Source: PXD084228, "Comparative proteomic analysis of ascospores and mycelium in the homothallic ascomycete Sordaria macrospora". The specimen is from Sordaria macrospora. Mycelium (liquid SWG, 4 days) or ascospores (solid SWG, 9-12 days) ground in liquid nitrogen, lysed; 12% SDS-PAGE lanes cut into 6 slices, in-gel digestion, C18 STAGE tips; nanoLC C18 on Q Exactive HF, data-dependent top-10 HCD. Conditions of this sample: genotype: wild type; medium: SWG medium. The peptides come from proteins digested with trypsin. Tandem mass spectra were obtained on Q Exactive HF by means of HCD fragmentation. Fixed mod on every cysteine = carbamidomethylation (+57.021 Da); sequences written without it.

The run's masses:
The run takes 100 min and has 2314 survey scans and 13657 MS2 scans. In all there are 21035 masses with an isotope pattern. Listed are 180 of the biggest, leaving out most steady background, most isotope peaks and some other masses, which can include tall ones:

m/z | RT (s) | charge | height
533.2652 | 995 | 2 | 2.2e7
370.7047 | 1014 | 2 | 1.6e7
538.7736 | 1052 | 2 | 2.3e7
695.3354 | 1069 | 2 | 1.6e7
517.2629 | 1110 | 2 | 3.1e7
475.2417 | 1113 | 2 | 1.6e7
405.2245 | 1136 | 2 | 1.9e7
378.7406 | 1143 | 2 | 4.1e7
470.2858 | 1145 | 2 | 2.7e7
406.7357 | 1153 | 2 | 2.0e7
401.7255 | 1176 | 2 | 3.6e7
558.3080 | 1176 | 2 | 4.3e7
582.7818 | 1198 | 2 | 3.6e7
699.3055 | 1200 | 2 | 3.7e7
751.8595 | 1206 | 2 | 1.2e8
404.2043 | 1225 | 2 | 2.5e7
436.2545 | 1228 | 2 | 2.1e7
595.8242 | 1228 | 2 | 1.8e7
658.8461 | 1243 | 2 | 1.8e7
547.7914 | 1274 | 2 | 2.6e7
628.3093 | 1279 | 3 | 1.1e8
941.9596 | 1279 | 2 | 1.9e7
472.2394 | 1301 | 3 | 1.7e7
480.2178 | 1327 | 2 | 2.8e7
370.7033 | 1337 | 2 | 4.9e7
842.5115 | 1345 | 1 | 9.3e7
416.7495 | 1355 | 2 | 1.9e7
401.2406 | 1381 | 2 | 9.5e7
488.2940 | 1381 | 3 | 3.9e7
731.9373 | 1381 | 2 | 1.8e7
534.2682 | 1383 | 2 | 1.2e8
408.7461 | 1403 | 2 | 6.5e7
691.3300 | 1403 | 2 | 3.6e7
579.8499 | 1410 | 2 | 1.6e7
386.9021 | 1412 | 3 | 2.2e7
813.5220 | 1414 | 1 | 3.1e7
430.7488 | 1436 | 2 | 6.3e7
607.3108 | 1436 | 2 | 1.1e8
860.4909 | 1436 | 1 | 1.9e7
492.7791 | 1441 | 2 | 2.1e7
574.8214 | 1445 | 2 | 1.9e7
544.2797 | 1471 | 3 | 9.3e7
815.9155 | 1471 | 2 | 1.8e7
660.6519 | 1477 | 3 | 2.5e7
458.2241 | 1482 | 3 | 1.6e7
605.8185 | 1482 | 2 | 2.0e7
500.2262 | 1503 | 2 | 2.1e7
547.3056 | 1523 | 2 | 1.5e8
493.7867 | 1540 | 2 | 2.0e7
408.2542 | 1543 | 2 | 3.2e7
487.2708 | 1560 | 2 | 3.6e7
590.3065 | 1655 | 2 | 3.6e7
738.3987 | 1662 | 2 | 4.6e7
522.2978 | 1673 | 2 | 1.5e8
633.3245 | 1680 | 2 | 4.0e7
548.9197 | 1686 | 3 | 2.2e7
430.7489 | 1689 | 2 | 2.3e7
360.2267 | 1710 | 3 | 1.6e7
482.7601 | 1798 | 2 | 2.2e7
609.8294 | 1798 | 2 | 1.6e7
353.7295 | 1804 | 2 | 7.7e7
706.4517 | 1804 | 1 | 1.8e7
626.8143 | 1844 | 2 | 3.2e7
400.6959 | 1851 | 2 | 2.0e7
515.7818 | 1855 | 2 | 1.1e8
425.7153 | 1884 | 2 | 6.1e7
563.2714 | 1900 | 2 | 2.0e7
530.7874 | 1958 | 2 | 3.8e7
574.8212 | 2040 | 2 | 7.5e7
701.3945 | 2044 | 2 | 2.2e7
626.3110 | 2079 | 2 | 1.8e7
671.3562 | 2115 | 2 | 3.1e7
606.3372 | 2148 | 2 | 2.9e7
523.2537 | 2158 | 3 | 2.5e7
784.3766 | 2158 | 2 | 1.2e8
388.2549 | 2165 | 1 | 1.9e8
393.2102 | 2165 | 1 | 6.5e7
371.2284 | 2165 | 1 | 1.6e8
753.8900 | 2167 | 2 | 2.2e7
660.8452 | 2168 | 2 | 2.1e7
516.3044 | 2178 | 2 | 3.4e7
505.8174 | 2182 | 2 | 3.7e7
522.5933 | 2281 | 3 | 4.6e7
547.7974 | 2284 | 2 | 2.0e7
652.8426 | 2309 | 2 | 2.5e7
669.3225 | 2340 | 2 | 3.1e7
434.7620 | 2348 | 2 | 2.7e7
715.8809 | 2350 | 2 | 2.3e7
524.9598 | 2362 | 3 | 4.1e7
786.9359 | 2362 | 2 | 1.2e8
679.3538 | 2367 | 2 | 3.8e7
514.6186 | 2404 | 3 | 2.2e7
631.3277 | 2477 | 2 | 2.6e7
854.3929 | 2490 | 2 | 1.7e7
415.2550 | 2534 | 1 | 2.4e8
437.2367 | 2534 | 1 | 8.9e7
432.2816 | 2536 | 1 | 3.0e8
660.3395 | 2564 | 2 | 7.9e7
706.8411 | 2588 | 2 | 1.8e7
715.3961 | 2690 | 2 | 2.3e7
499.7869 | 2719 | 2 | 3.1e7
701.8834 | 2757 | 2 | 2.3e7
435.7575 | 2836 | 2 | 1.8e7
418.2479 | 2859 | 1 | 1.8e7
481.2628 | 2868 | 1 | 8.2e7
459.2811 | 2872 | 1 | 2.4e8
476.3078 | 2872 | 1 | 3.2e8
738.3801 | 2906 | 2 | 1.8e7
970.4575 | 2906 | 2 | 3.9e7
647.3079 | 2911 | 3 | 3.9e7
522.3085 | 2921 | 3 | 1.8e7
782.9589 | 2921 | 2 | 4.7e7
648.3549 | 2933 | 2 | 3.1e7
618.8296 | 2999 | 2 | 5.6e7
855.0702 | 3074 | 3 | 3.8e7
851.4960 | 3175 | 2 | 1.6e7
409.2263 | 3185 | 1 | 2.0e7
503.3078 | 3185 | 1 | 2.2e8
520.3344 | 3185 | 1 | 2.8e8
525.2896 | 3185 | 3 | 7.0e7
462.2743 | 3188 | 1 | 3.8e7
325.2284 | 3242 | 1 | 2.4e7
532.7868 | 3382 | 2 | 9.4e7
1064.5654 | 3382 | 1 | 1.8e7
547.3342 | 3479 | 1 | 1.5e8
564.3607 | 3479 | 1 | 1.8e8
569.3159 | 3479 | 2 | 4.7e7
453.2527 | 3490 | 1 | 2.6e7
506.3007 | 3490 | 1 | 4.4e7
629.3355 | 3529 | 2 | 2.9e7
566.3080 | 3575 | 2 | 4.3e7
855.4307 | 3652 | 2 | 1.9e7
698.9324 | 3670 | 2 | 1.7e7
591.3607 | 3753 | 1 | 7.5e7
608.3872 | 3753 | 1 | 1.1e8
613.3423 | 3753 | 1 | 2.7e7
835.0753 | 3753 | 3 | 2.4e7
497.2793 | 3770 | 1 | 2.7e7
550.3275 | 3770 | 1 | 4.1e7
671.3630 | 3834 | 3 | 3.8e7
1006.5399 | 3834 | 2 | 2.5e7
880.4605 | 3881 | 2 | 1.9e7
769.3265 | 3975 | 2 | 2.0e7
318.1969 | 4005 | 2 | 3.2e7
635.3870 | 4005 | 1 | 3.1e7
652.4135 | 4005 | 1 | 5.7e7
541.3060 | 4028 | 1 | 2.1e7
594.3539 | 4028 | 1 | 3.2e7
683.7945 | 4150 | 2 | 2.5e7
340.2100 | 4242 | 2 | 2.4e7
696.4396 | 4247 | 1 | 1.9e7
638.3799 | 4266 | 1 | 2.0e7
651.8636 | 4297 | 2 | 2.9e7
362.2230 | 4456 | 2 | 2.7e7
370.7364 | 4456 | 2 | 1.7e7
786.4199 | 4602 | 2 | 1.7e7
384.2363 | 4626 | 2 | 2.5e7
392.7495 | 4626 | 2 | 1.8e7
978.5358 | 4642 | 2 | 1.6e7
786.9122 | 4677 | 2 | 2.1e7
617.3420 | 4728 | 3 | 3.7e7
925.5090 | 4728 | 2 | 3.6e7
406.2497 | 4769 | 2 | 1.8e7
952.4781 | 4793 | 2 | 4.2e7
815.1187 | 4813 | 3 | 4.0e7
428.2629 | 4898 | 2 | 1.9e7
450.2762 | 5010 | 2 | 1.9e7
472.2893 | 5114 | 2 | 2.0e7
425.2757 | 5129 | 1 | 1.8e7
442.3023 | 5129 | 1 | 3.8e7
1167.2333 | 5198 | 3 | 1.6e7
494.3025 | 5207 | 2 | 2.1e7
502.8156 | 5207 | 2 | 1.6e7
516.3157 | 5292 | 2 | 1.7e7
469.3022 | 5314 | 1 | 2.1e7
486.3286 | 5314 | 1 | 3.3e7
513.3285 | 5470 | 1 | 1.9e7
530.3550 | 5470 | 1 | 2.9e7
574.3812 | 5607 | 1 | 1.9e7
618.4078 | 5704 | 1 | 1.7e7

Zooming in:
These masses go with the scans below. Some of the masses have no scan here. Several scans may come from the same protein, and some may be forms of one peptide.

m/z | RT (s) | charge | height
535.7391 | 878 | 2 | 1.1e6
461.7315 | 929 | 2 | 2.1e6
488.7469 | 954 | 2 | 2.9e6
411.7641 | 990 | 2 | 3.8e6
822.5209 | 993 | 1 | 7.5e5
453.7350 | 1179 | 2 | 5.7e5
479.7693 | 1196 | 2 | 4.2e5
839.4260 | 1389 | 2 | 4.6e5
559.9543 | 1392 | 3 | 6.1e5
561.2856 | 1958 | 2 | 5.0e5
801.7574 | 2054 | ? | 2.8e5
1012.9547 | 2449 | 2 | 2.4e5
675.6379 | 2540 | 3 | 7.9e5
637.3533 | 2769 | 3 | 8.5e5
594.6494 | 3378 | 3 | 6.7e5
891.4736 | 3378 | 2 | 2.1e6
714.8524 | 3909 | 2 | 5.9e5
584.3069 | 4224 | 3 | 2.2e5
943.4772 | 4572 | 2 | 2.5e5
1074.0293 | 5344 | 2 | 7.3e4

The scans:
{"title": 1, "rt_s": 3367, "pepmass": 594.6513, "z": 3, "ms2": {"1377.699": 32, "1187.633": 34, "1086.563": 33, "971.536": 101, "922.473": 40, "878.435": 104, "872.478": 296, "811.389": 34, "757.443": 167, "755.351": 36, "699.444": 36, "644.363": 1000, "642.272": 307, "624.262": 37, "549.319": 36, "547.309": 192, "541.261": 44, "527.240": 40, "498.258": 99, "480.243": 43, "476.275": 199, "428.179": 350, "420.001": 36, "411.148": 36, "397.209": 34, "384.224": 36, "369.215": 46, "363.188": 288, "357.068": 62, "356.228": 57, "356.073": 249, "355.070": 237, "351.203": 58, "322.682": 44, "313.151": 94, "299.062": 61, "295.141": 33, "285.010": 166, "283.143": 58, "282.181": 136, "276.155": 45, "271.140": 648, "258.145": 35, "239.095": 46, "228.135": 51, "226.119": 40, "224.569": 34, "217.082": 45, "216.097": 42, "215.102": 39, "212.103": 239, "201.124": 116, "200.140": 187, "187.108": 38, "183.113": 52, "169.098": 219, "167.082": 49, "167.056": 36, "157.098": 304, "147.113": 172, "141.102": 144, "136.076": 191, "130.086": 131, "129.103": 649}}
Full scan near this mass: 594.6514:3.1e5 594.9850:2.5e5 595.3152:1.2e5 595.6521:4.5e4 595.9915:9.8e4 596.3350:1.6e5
Peptide: GVNLPNTDVDLPALSEK (almost certain)
Protein: Pyruvate kinase (SMACR_04927, A0A8S8ZME6)
Peak identities:
147.11 y1 +K
276.16 y2 +E
363.19 y3 +S
476.28 y4 +L
547.31 y5 +A
644.36 y6 +P
322.68 y6^2+
757.44 y7 +L
872.48 y8 +D
971.54 y9 +V
1086.56 y10 +D
1187.63 y11 +T
157.10 b2 +GV
271.14 b3 +N
384.22 b4 +L
811.39 b8
130.09 y1-NH3
258.15 y2-H2O
129.10 a2
356.23 a4
141.10 internal PA-CO
169.10 internal PA
183.11 internal LS-H2O
187.11 internal DV-CO
200.14 internal NL-CO
201.12 internal LS
212.10 internal PN
215.10 internal DV
216.10 internal NT
217.08 internal TD
228.14 internal NL
282.18 internal LPA
295.14 internal PNT-H2O
313.15 internal PNT
369.22 internal PALS
397.21 internal DLPA
428.18 internal PNTD
498.26 internal PALSE
642.27 internal PNTDVD

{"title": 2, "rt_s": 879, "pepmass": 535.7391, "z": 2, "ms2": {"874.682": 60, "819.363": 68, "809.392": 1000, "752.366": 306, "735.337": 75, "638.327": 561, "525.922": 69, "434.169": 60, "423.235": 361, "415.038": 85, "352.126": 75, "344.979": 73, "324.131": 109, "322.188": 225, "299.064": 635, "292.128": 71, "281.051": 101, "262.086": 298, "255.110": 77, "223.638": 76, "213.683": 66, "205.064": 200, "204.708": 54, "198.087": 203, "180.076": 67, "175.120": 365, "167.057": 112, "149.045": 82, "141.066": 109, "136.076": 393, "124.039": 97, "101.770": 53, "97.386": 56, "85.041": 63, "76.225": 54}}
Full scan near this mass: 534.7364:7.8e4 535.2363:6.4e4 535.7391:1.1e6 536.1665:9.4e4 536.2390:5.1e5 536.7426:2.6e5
Peptide: GGM[+15.9949]GNTNTFR (almost certain)
Protein: Pyruvate kinase (SMACR_04927, A0A8S8ZME6)
Peak identities:
175.12 y1 +R
322.19 y2 +F
423.24 y3 +T
638.33 y5 +TN
752.37 y6 +N
809.39 y7 +G
262.09 b3 +GGM[+15.9949]
735.34 y6-NH3
198.09 b3-CH4SO
255.11 b4-CH4SO
205.06 internal GM[+15.9949]

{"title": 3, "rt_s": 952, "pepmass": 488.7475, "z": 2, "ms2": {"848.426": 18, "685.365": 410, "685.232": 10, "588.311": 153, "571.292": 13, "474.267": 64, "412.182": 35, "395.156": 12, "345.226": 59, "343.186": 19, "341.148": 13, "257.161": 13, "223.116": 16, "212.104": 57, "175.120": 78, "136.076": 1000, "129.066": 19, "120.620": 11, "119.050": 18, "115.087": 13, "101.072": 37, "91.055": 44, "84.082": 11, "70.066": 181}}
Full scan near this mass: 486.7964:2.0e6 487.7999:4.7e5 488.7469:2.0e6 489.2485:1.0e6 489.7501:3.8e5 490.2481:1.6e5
Peptide: GAYPNEAVR (almost certain)
Protein: Pyruvate kinase (SMACR_04927, A0A8S8ZME6)
Peak identities:
175.12 y1 +R
345.23 y3 +AV
474.27 y4 +E
588.31 y5 +N
685.37 y6 +P
343.19 y6^2+
848.43 y7 +Y
129.07 b2 +GA
257.16 y2-NH3
101.07 a2
212.10 internal PN
341.15 internal PNE
412.18 internal PNEA
70.07 immonium P
136.08 immonium Y

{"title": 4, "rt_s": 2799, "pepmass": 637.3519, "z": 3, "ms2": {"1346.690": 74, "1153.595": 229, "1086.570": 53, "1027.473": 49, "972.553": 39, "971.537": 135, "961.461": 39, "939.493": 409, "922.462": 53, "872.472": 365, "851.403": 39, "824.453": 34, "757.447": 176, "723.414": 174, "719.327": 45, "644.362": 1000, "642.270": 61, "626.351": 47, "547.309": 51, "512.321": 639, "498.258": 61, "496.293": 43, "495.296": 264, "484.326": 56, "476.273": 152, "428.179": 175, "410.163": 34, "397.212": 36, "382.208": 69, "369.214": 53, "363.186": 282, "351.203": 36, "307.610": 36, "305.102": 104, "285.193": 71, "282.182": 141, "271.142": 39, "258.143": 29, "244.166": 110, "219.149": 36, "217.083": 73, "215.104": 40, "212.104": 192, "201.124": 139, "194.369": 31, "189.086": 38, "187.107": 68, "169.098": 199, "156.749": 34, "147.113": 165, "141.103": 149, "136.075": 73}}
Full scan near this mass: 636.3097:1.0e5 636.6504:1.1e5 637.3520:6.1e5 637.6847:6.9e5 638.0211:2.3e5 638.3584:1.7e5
Compared with scan 1, the neutral mass is about 128.10 Da heavier. Recurring here: that scan's y3, y4, y5, y6, y7, y8, y9 and y10. Shifted by that mass: that scan's b2 to 285.19 (b3 here), b4 to 512.32 (b5 here), b8 to 939.49 (b9 here).
Peptide: KGVNLPNTDVDLPALSEK (almost certain)
Protein: Pyruvate kinase (SMACR_04927, A0A8S8ZME6)
Peak identities:
147.11 y1 +K
363.19 y3 +SE
476.27 y4 +L
547.31 y5 +A
644.36 y6 +P
757.45 y7 +L
872.47 y8 +D
971.54 y9 +V
1086.57 y10 +D
285.19 b3 +KGV
512.32 b5 +NL
723.41 b7 +PN
824.45 b8 +T
939.49 b9 +D
1153.60 b11 +VD
258.14 y2-H2O
626.35 y6-H2O
169.10 b2-NH3
382.21 b4-NH3
495.30 b5-NH3
922.46 b9-NH3
1346.69 b13-NH3
484.33 a5
187.11 internal DV-CO
189.09 internal TD-CO
201.12 internal LS
212.10 internal PN
215.10 internal DV
217.08 internal TD
271.14 internal GVN
282.18 internal LPA
369.21 internal PALS
397.21 internal DLPA
428.18 internal PNTD
498.26 internal PALSE
642.27 internal PNTDVD

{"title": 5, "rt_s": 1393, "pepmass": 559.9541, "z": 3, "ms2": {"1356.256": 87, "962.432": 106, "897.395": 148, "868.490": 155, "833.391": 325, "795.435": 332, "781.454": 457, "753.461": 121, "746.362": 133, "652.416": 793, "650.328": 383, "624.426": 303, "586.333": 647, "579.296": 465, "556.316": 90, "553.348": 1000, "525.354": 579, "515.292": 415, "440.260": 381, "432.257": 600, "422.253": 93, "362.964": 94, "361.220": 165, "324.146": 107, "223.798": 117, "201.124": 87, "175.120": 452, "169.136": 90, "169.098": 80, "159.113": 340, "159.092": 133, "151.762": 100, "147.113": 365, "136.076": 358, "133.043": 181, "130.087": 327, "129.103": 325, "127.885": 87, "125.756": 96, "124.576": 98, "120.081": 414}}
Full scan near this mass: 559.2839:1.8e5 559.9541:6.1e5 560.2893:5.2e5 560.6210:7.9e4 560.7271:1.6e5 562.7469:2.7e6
Peptide: RPVSIVESCAM[+15.9949]ASVR (almost certain)
Protein: Pyruvate kinase (SMACR_04927, A0A8S8ZME6)
Peak identities:
175.12 y1 +R
361.22 y3 +SV
432.26 y4 +A
579.30 y5 +M[+15.9949]
650.33 y6 +A
897.40 y8 +SC
440.26 b4
553.35 b5 +I
652.42 b6 +V
781.45 b7 +E
868.49 b8 +S
515.29 y5-CH4SO
586.33 y6-CH4SO
746.36 y7-CH4SO
833.39 y8-CH4SO
962.43 y9-CH4SO
422.25 b4-H2O
525.35 a5
753.46 a7
201.12 internal SI
133.04 immonium C(cam)

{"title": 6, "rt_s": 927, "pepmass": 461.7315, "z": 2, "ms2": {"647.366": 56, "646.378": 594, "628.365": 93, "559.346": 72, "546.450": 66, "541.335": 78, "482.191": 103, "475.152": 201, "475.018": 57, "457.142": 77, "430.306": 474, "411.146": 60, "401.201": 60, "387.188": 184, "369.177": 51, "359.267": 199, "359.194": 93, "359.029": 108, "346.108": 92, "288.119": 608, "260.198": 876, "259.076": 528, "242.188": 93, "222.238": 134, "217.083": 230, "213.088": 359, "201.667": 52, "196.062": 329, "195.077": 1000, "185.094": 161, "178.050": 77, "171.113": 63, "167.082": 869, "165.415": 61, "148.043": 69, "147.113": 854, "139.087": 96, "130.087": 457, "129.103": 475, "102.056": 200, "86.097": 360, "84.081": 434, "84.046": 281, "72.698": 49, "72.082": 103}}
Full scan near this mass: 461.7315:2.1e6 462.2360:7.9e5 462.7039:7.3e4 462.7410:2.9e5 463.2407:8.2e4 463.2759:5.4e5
Peptide: EM[+15.9949]SEAVLK (almost certain)
Protein: Pyruvate kinase (SMACR_04927, A0A8S8ZME6)
Peak identities:
147.11 y1 +K
260.20 y2 +L
359.27 y3 +V
430.31 y4 +A
559.35 y5 +E
646.38 y6 +S
129.10 y1-H2O
130.09 y1-NH3
242.19 y2-H2O
541.34 y5-H2O
628.37 y6-H2O
213.09 b2-CH4SO
259.08 b2-H2O
346.11 b3-H2O
475.15 b4-H2O
102.06 a1
171.11 internal AV
217.08 internal SE
288.12 internal SEA
387.19 internal SEAV
72.08 immonium V
84.05 immonium E-H2O
84.08 immonium K-NH3
86.10 immonium L/I

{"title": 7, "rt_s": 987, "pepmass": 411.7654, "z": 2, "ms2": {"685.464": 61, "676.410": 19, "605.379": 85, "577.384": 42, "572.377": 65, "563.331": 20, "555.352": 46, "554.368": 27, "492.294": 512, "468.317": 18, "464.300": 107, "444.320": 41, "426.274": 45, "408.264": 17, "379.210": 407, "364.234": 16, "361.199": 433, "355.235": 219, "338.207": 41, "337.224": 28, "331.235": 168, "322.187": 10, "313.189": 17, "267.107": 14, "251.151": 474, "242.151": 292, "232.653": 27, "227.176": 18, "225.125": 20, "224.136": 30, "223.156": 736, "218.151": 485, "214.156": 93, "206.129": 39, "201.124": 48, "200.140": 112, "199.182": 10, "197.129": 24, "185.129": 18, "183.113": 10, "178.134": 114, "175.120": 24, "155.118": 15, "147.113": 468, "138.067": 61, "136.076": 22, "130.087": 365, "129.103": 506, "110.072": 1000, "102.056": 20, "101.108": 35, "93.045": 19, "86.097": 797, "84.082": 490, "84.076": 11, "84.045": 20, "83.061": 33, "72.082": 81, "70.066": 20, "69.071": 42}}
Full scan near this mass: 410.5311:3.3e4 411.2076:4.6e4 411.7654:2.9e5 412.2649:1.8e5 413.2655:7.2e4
Peptide: HIQIIAK (almost certain)
Protein: Pyruvate kinase (SMACR_04927, A0A8S8ZME6)
Peak identities:
147.11 y1 +K
218.15 y2 +A
331.24 y3 +I
444.32 y4 +I
572.38 y5 +Q
685.46 y6 +I
251.15 b2 +HI
379.21 b3 +Q
492.29 b4 +I
605.38 b5 +I
676.41 b6 +A
129.10 y1-H2O
130.09 y1-NH3
200.14 y2-H2O
201.12 y2-NH3
555.35 y5-NH3
361.20 b3-H2O
223.16 a2
464.30 a4
577.38 a5
185.13 internal IA
199.18 internal II-CO
214.16 internal IQ-CO
227.18 internal II
242.15 internal IQ
355.24 internal IQI
426.27 internal QIIA
468.32 internal IQII
84.05 immonium Q-NH3
84.08 immonium K-NH3
86.10 immonium L/I
101.11 immonium K
110.07 immonium H

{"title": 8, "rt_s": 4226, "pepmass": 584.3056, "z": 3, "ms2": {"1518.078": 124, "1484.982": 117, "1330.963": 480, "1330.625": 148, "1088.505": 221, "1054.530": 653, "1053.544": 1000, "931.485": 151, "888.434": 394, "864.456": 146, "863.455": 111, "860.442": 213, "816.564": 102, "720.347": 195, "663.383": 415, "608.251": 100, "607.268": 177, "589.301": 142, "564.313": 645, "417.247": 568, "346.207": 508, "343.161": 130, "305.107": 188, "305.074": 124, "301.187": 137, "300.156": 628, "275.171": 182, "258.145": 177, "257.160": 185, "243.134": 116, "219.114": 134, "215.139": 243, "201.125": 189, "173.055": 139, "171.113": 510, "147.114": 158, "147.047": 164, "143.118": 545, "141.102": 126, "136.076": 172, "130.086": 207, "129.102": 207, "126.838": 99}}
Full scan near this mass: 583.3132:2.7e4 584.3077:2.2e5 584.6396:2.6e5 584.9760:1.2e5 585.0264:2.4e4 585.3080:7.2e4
Peptide: GDLGIEIPAAEVFAAQK and a sodium ion in place of a proton (+21.982 Da), position not fixed by the fragments (highly likely)
Protein: Pyruvate kinase (SMACR_04927, A0A8S8ZME6)
Peak identities:
147.11 y1 +K
275.17 y2 +Q
346.21 y3 +A
417.25 y4 +A
564.31 y5 +F
663.38 y6 +V
863.46 y8 +AE
173.06 b2 +GD
343.16 b4 +LG
607.27 b6 +IE[+21.9819]
720.35 b7 +I
888.43 b9 +PA
1088.51 b11 +AE
129.10 y1-H2O
130.09 y1-NH3
257.16 y2-H2O
258.15 a3
860.44 a9
300.16 internal AEV

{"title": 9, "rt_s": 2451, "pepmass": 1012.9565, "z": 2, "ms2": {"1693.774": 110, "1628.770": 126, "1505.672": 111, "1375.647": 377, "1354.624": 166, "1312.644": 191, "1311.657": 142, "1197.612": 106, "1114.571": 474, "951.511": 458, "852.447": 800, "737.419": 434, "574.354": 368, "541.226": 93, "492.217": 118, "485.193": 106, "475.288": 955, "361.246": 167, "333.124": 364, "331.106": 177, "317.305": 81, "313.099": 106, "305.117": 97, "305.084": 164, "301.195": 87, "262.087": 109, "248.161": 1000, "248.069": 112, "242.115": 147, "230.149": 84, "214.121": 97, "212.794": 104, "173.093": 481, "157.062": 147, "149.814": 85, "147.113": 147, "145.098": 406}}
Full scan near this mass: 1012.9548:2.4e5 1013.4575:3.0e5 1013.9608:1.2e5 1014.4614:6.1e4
Peptide: TACSTENM[+15.9949]YVDYVNITK (almost certain)
Protein: Pyruvate kinase (SMACR_04927, A0A8S8ZME6)
Peak identities:
147.11 y1 +K
248.16 y2 +T
361.25 y3 +I
475.29 y4 +N
574.35 y5 +V
737.42 y6 +Y
852.45 y7 +D
951.51 y8 +V
1114.57 y9 +Y
1375.65 y11 +NM[+15.9949]
173.09 b2 +TA
333.12 b3 +C
230.15 y2-H2O
1197.61 y10-CH4SO
1311.66 y11-CH4SO
145.10 a2
214.12 internal VN
248.07 internal CS
262.09 internal NM[+15.9949]
541.23 internal YVDY

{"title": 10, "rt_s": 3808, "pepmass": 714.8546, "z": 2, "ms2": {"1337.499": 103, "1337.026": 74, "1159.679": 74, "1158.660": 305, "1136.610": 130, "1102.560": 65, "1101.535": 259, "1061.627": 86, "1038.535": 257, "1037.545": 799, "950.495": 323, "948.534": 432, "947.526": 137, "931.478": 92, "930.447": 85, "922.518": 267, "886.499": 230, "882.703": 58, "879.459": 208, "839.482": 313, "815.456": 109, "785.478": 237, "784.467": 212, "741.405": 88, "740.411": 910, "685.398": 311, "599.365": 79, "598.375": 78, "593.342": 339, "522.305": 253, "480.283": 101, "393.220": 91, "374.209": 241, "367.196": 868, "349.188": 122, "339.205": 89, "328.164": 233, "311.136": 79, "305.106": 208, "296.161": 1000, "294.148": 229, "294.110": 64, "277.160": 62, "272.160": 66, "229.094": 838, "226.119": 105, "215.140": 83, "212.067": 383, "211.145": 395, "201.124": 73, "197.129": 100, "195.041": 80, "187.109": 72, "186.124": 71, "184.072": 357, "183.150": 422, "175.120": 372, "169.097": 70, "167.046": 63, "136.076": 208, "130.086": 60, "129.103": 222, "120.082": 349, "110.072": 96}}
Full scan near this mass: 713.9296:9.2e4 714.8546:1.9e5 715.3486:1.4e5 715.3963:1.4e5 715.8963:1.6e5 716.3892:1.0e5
Peptide: NNVDM[+15.9949]VFASFIR (almost certain)
Protein: Pyruvate kinase (SMACR_04927, A0A8S8ZME6)
Peak identities:
175.12 y1 +R
522.31 y4 +SFI
593.34 y5 +A
740.41 y6 +F
839.48 y7 +V
1101.54 y9 +DM[+15.9949]
229.09 b2 +NN
328.16 b3 +V
922.52 y8-CH4SO
1037.55 y9-CH4SO
1136.61 y10-CH4SO
212.07 b2-NH3
311.14 b3-NH3
120.08 immonium F

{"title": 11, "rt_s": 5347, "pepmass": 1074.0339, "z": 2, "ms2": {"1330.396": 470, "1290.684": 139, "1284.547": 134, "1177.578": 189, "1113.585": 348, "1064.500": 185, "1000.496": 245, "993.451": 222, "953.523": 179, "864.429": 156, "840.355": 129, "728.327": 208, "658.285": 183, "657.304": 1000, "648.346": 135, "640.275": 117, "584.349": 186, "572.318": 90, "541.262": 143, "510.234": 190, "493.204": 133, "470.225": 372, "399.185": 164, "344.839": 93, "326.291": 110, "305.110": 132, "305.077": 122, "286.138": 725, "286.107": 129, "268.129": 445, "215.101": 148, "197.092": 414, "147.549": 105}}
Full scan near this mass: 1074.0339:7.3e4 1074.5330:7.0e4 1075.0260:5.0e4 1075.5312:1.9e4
Peptide: [-17.0265]-QGLNNFAEILAETDGVM[+15.9949]VAR (highly likely)
Protein: Pyruvate kinase (SMACR_04927, A0A8S8ZME6)
Peak identities:
648.35 y6
864.43 y8 +TD
993.45 y9 +E
1064.50 y10 +A
1177.58 y11 +L
1290.68 y12 +I
510.23 b5
657.30 b6 +F
728.33 b7 +A
584.35 y6-CH4SO
1000.50 y10-CH4SO
1113.59 y11-CH4SO
493.20 b5-NH3
640.28 b6-NH3
840.36 b8-NH3

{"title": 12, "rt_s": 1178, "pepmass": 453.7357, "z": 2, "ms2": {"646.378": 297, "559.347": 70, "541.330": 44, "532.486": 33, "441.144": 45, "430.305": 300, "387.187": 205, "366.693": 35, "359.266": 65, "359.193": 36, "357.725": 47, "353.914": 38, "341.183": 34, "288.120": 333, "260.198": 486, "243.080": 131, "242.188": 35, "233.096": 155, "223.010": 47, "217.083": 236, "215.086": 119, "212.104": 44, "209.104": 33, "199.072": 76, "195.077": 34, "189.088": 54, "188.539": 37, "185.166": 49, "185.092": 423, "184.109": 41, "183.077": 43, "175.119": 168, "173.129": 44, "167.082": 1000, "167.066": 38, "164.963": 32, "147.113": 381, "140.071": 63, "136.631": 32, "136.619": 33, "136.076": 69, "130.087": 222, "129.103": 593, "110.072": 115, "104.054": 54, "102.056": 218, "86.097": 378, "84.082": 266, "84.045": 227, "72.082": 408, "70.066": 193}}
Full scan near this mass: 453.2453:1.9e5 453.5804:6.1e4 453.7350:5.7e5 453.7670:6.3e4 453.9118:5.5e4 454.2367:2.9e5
Against scan 6, the neutral mass is about 15.99 Da lighter. Shared peaks include that scan's y1, y2, y3, y4, y5 and y6.
Peptide: EMSEAVLK (almost certain)
Protein: Pyruvate kinase (SMACR_04927, A0A8S8ZME6)
Peak identities:
147.11 y1 +K
260.20 y2 +L
359.27 y3 +V
430.31 y4 +A
559.35 y5 +E
646.38 y6 +S
129.10 y1-H2O
130.09 y1-NH3
242.19 y2-H2O
243.08 b2-H2O
102.06 a1
233.10 a2
288.12 internal SEA
387.19 internal SEAV
72.08 immonium V
84.05 immonium E-H2O
84.08 immonium K-NH3
86.10 immonium L/I
104.05 immonium M

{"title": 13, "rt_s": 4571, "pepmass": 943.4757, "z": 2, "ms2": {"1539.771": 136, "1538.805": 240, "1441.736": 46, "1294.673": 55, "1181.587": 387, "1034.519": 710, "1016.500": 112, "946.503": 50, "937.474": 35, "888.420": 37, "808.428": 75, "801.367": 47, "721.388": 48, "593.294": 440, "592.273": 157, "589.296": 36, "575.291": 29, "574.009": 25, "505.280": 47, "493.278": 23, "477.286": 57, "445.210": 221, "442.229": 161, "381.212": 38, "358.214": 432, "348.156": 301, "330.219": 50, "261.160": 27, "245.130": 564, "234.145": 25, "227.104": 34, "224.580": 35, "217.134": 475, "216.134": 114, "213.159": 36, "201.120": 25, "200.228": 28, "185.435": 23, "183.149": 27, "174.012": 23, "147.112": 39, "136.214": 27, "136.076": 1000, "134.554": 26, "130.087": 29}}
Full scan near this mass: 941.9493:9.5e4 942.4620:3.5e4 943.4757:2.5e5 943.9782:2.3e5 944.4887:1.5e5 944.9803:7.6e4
Peptide: [+27.9949]-GVYPFLFPESKPDFSK (highly likely)
Protein: Pyruvate kinase (SMACR_04927, A0A8S8ZME6)
Peak identities:
147.11 y1 +K
234.15 y2 +S
381.21 y3 +F
593.29 y5 +PD
721.39 y6 +K
808.43 y7 +S
937.47 y8 +E
1034.52 y9 +P
1181.59 y10 +F
1294.67 y11 +L
1441.74 y12 +F
1538.81 y13 +P
348.16 b3 +[+27.9949]-GVY
445.21 b4 +P
592.27 b5 +F
130.09 y1-NH3
216.13 y2-H2O
1016.50 y9-H2O
217.13 internal PF-CO
227.10 internal PE
245.13 internal PF
261.16 internal FL
358.21 internal PFL
442.23 internal PESK
505.28 internal PFLF
136.08 immonium Y

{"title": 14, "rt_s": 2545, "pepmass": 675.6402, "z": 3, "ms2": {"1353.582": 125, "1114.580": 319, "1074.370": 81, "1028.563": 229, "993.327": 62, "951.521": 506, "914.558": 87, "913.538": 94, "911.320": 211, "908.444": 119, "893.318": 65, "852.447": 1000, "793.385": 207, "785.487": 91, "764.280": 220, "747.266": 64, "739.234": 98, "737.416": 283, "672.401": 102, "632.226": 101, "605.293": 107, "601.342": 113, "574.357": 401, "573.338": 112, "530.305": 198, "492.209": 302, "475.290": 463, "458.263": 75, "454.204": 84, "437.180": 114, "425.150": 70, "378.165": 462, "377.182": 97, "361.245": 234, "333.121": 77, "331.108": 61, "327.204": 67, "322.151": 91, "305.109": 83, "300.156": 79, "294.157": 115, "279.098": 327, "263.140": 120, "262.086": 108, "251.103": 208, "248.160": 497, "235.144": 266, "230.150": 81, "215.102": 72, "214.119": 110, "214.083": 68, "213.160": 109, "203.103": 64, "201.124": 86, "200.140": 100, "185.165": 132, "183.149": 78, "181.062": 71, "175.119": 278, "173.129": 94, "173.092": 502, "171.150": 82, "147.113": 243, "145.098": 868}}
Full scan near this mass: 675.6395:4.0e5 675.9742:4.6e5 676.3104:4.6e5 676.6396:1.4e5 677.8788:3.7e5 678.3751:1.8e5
Same neutral mass as scan 9, at another charge, but 2 min later. Recurring here: scan 9's y2, y3, y4, y5, y6, y7, y8 and y9.
Peptide: TACSTENM[+15.9949]YVDYVNITK (almost certain)
Protein: Pyruvate kinase (SMACR_04927, A0A8S8ZME6)
Peak identities:
147.11 y1 +K
248.16 y2 +T
361.25 y3 +I
475.29 y4 +N
574.36 y5 +V
737.42 y6 +Y
852.45 y7 +D
951.52 y8 +V
1114.58 y9 +Y
173.09 b2 +TA
333.12 b3 +C
764.28 b7
911.32 b8 +M[+15.9949]
230.15 y2-H2O
458.26 y4-NH3
632.23 b6-H2O
747.27 b7-NH3
893.32 b8-H2O
145.10 a2
214.12 internal VN
215.10 internal VD
235.14 internal YV-CO
251.10 internal DY-CO
262.09 internal NM[+15.9949]
263.14 internal YV
279.10 internal DY
327.20 internal VNI
377.18 internal YVN
378.17 internal YVD
425.15 internal NM[+15.9949]Y
492.21 internal DYVN

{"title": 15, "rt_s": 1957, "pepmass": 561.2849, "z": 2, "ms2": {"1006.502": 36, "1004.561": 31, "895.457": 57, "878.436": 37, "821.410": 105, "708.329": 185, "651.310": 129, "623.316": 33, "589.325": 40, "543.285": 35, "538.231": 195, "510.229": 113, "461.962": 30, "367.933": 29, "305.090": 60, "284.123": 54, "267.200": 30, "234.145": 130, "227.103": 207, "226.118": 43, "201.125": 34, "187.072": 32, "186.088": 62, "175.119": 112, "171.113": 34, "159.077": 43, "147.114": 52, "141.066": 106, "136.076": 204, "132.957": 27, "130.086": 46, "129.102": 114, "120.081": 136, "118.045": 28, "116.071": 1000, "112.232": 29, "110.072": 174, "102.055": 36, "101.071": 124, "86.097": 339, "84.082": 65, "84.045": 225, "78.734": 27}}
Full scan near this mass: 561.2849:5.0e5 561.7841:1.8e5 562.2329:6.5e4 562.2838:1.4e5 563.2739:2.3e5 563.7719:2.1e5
Peptide: ADVN[+0.9840]HLGLGQP (highly likely)
Protein: Pyruvate kinase (SMACR_04927, A0A8S8ZME6)
Peak identities:
116.07 y1 +P
187.07 b2 +AD
538.23 b5 +VN[+0.9840]H
651.31 b6 +L
708.33 b7 +G
821.41 b8 +L
878.44 b9 +G
1006.50 b10 +Q
226.12 y2-H2O
227.10 y2-NH3
284.12 y3-NH3
159.08 a2
510.23 a5
623.32 a6
171.11 internal LG
186.09 internal GQ
84.05 immonium Q-NH3
86.10 immonium L/I
101.07 immonium Q
110.07 immonium H

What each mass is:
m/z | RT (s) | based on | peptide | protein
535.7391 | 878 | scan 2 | GGM[+15.9949]GNTNTFR | Pyruvate kinase (A0A8S8ZME6)
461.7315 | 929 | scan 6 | EM[+15.9949]SEAVLK | Pyruvate kinase (A0A8S8ZME6)
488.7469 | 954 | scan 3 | GAYPNEAVR | Pyruvate kinase (A0A8S8ZME6)
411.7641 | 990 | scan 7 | HIQIIAK | Pyruvate kinase (A0A8S8ZME6)
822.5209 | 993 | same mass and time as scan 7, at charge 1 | HIQIIAK | Pyruvate kinase (A0A8S8ZME6)
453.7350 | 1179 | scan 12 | EMSEAVLK | Pyruvate kinase (A0A8S8ZME6)
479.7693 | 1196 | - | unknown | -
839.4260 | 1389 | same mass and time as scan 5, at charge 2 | RPVSIVESCAM[+15.9949]ASVR | Pyruvate kinase (A0A8S8ZME6)
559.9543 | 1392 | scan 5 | RPVSIVESCAM[+15.9949]ASVR | Pyruvate kinase (A0A8S8ZME6)
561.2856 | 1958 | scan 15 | ADVN[+0.9840]HLGLGQP | Pyruvate kinase (A0A8S8ZME6)
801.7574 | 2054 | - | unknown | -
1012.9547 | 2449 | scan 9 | TACSTENM[+15.9949]YVDYVNITK | Pyruvate kinase (A0A8S8ZME6)
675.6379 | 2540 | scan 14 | TACSTENM[+15.9949]YVDYVNITK | Pyruvate kinase (A0A8S8ZME6)
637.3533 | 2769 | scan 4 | KGVNLPNTDVDLPALSEK | Pyruvate kinase (A0A8S8ZME6)
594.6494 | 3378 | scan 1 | GVNLPNTDVDLPALSEK | Pyruvate kinase (A0A8S8ZME6)
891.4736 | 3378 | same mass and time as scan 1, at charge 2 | GVNLPNTDVDLPALSEK | Pyruvate kinase (A0A8S8ZME6)
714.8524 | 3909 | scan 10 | NNVDM[+15.9949]VFASFIR | Pyruvate kinase (A0A8S8ZME6)
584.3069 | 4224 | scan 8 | GDLGIEIPAAEVFAAQK, carrying a sodium ion in place of a proton (+21.982 Da) at an undetermined site | Pyruvate kinase (A0A8S8ZME6)
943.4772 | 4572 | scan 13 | [+27.9949]-GVYPFLFPESKPDFSK | Pyruvate kinase (A0A8S8ZME6)
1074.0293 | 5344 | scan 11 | [-17.0265]-QGLNNFAEILAETDGVM[+15.9949]VAR | Pyruvate kinase (A0A8S8ZME6)

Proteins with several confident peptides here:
- Scans 1, 2, 3, 4, 5, 6, 7, 8, 9, 10, 11, 12, 13, 14 and 15: 13 peptides of Pyruvate kinase (SMACR_04927, A0A8S8ZME6). These scans cover residues 132-148, 190-207, 218-229, 247-253, 258-294, 351-367, 387-401, 451-466, 504-513 and 517-527 of its 527 residues.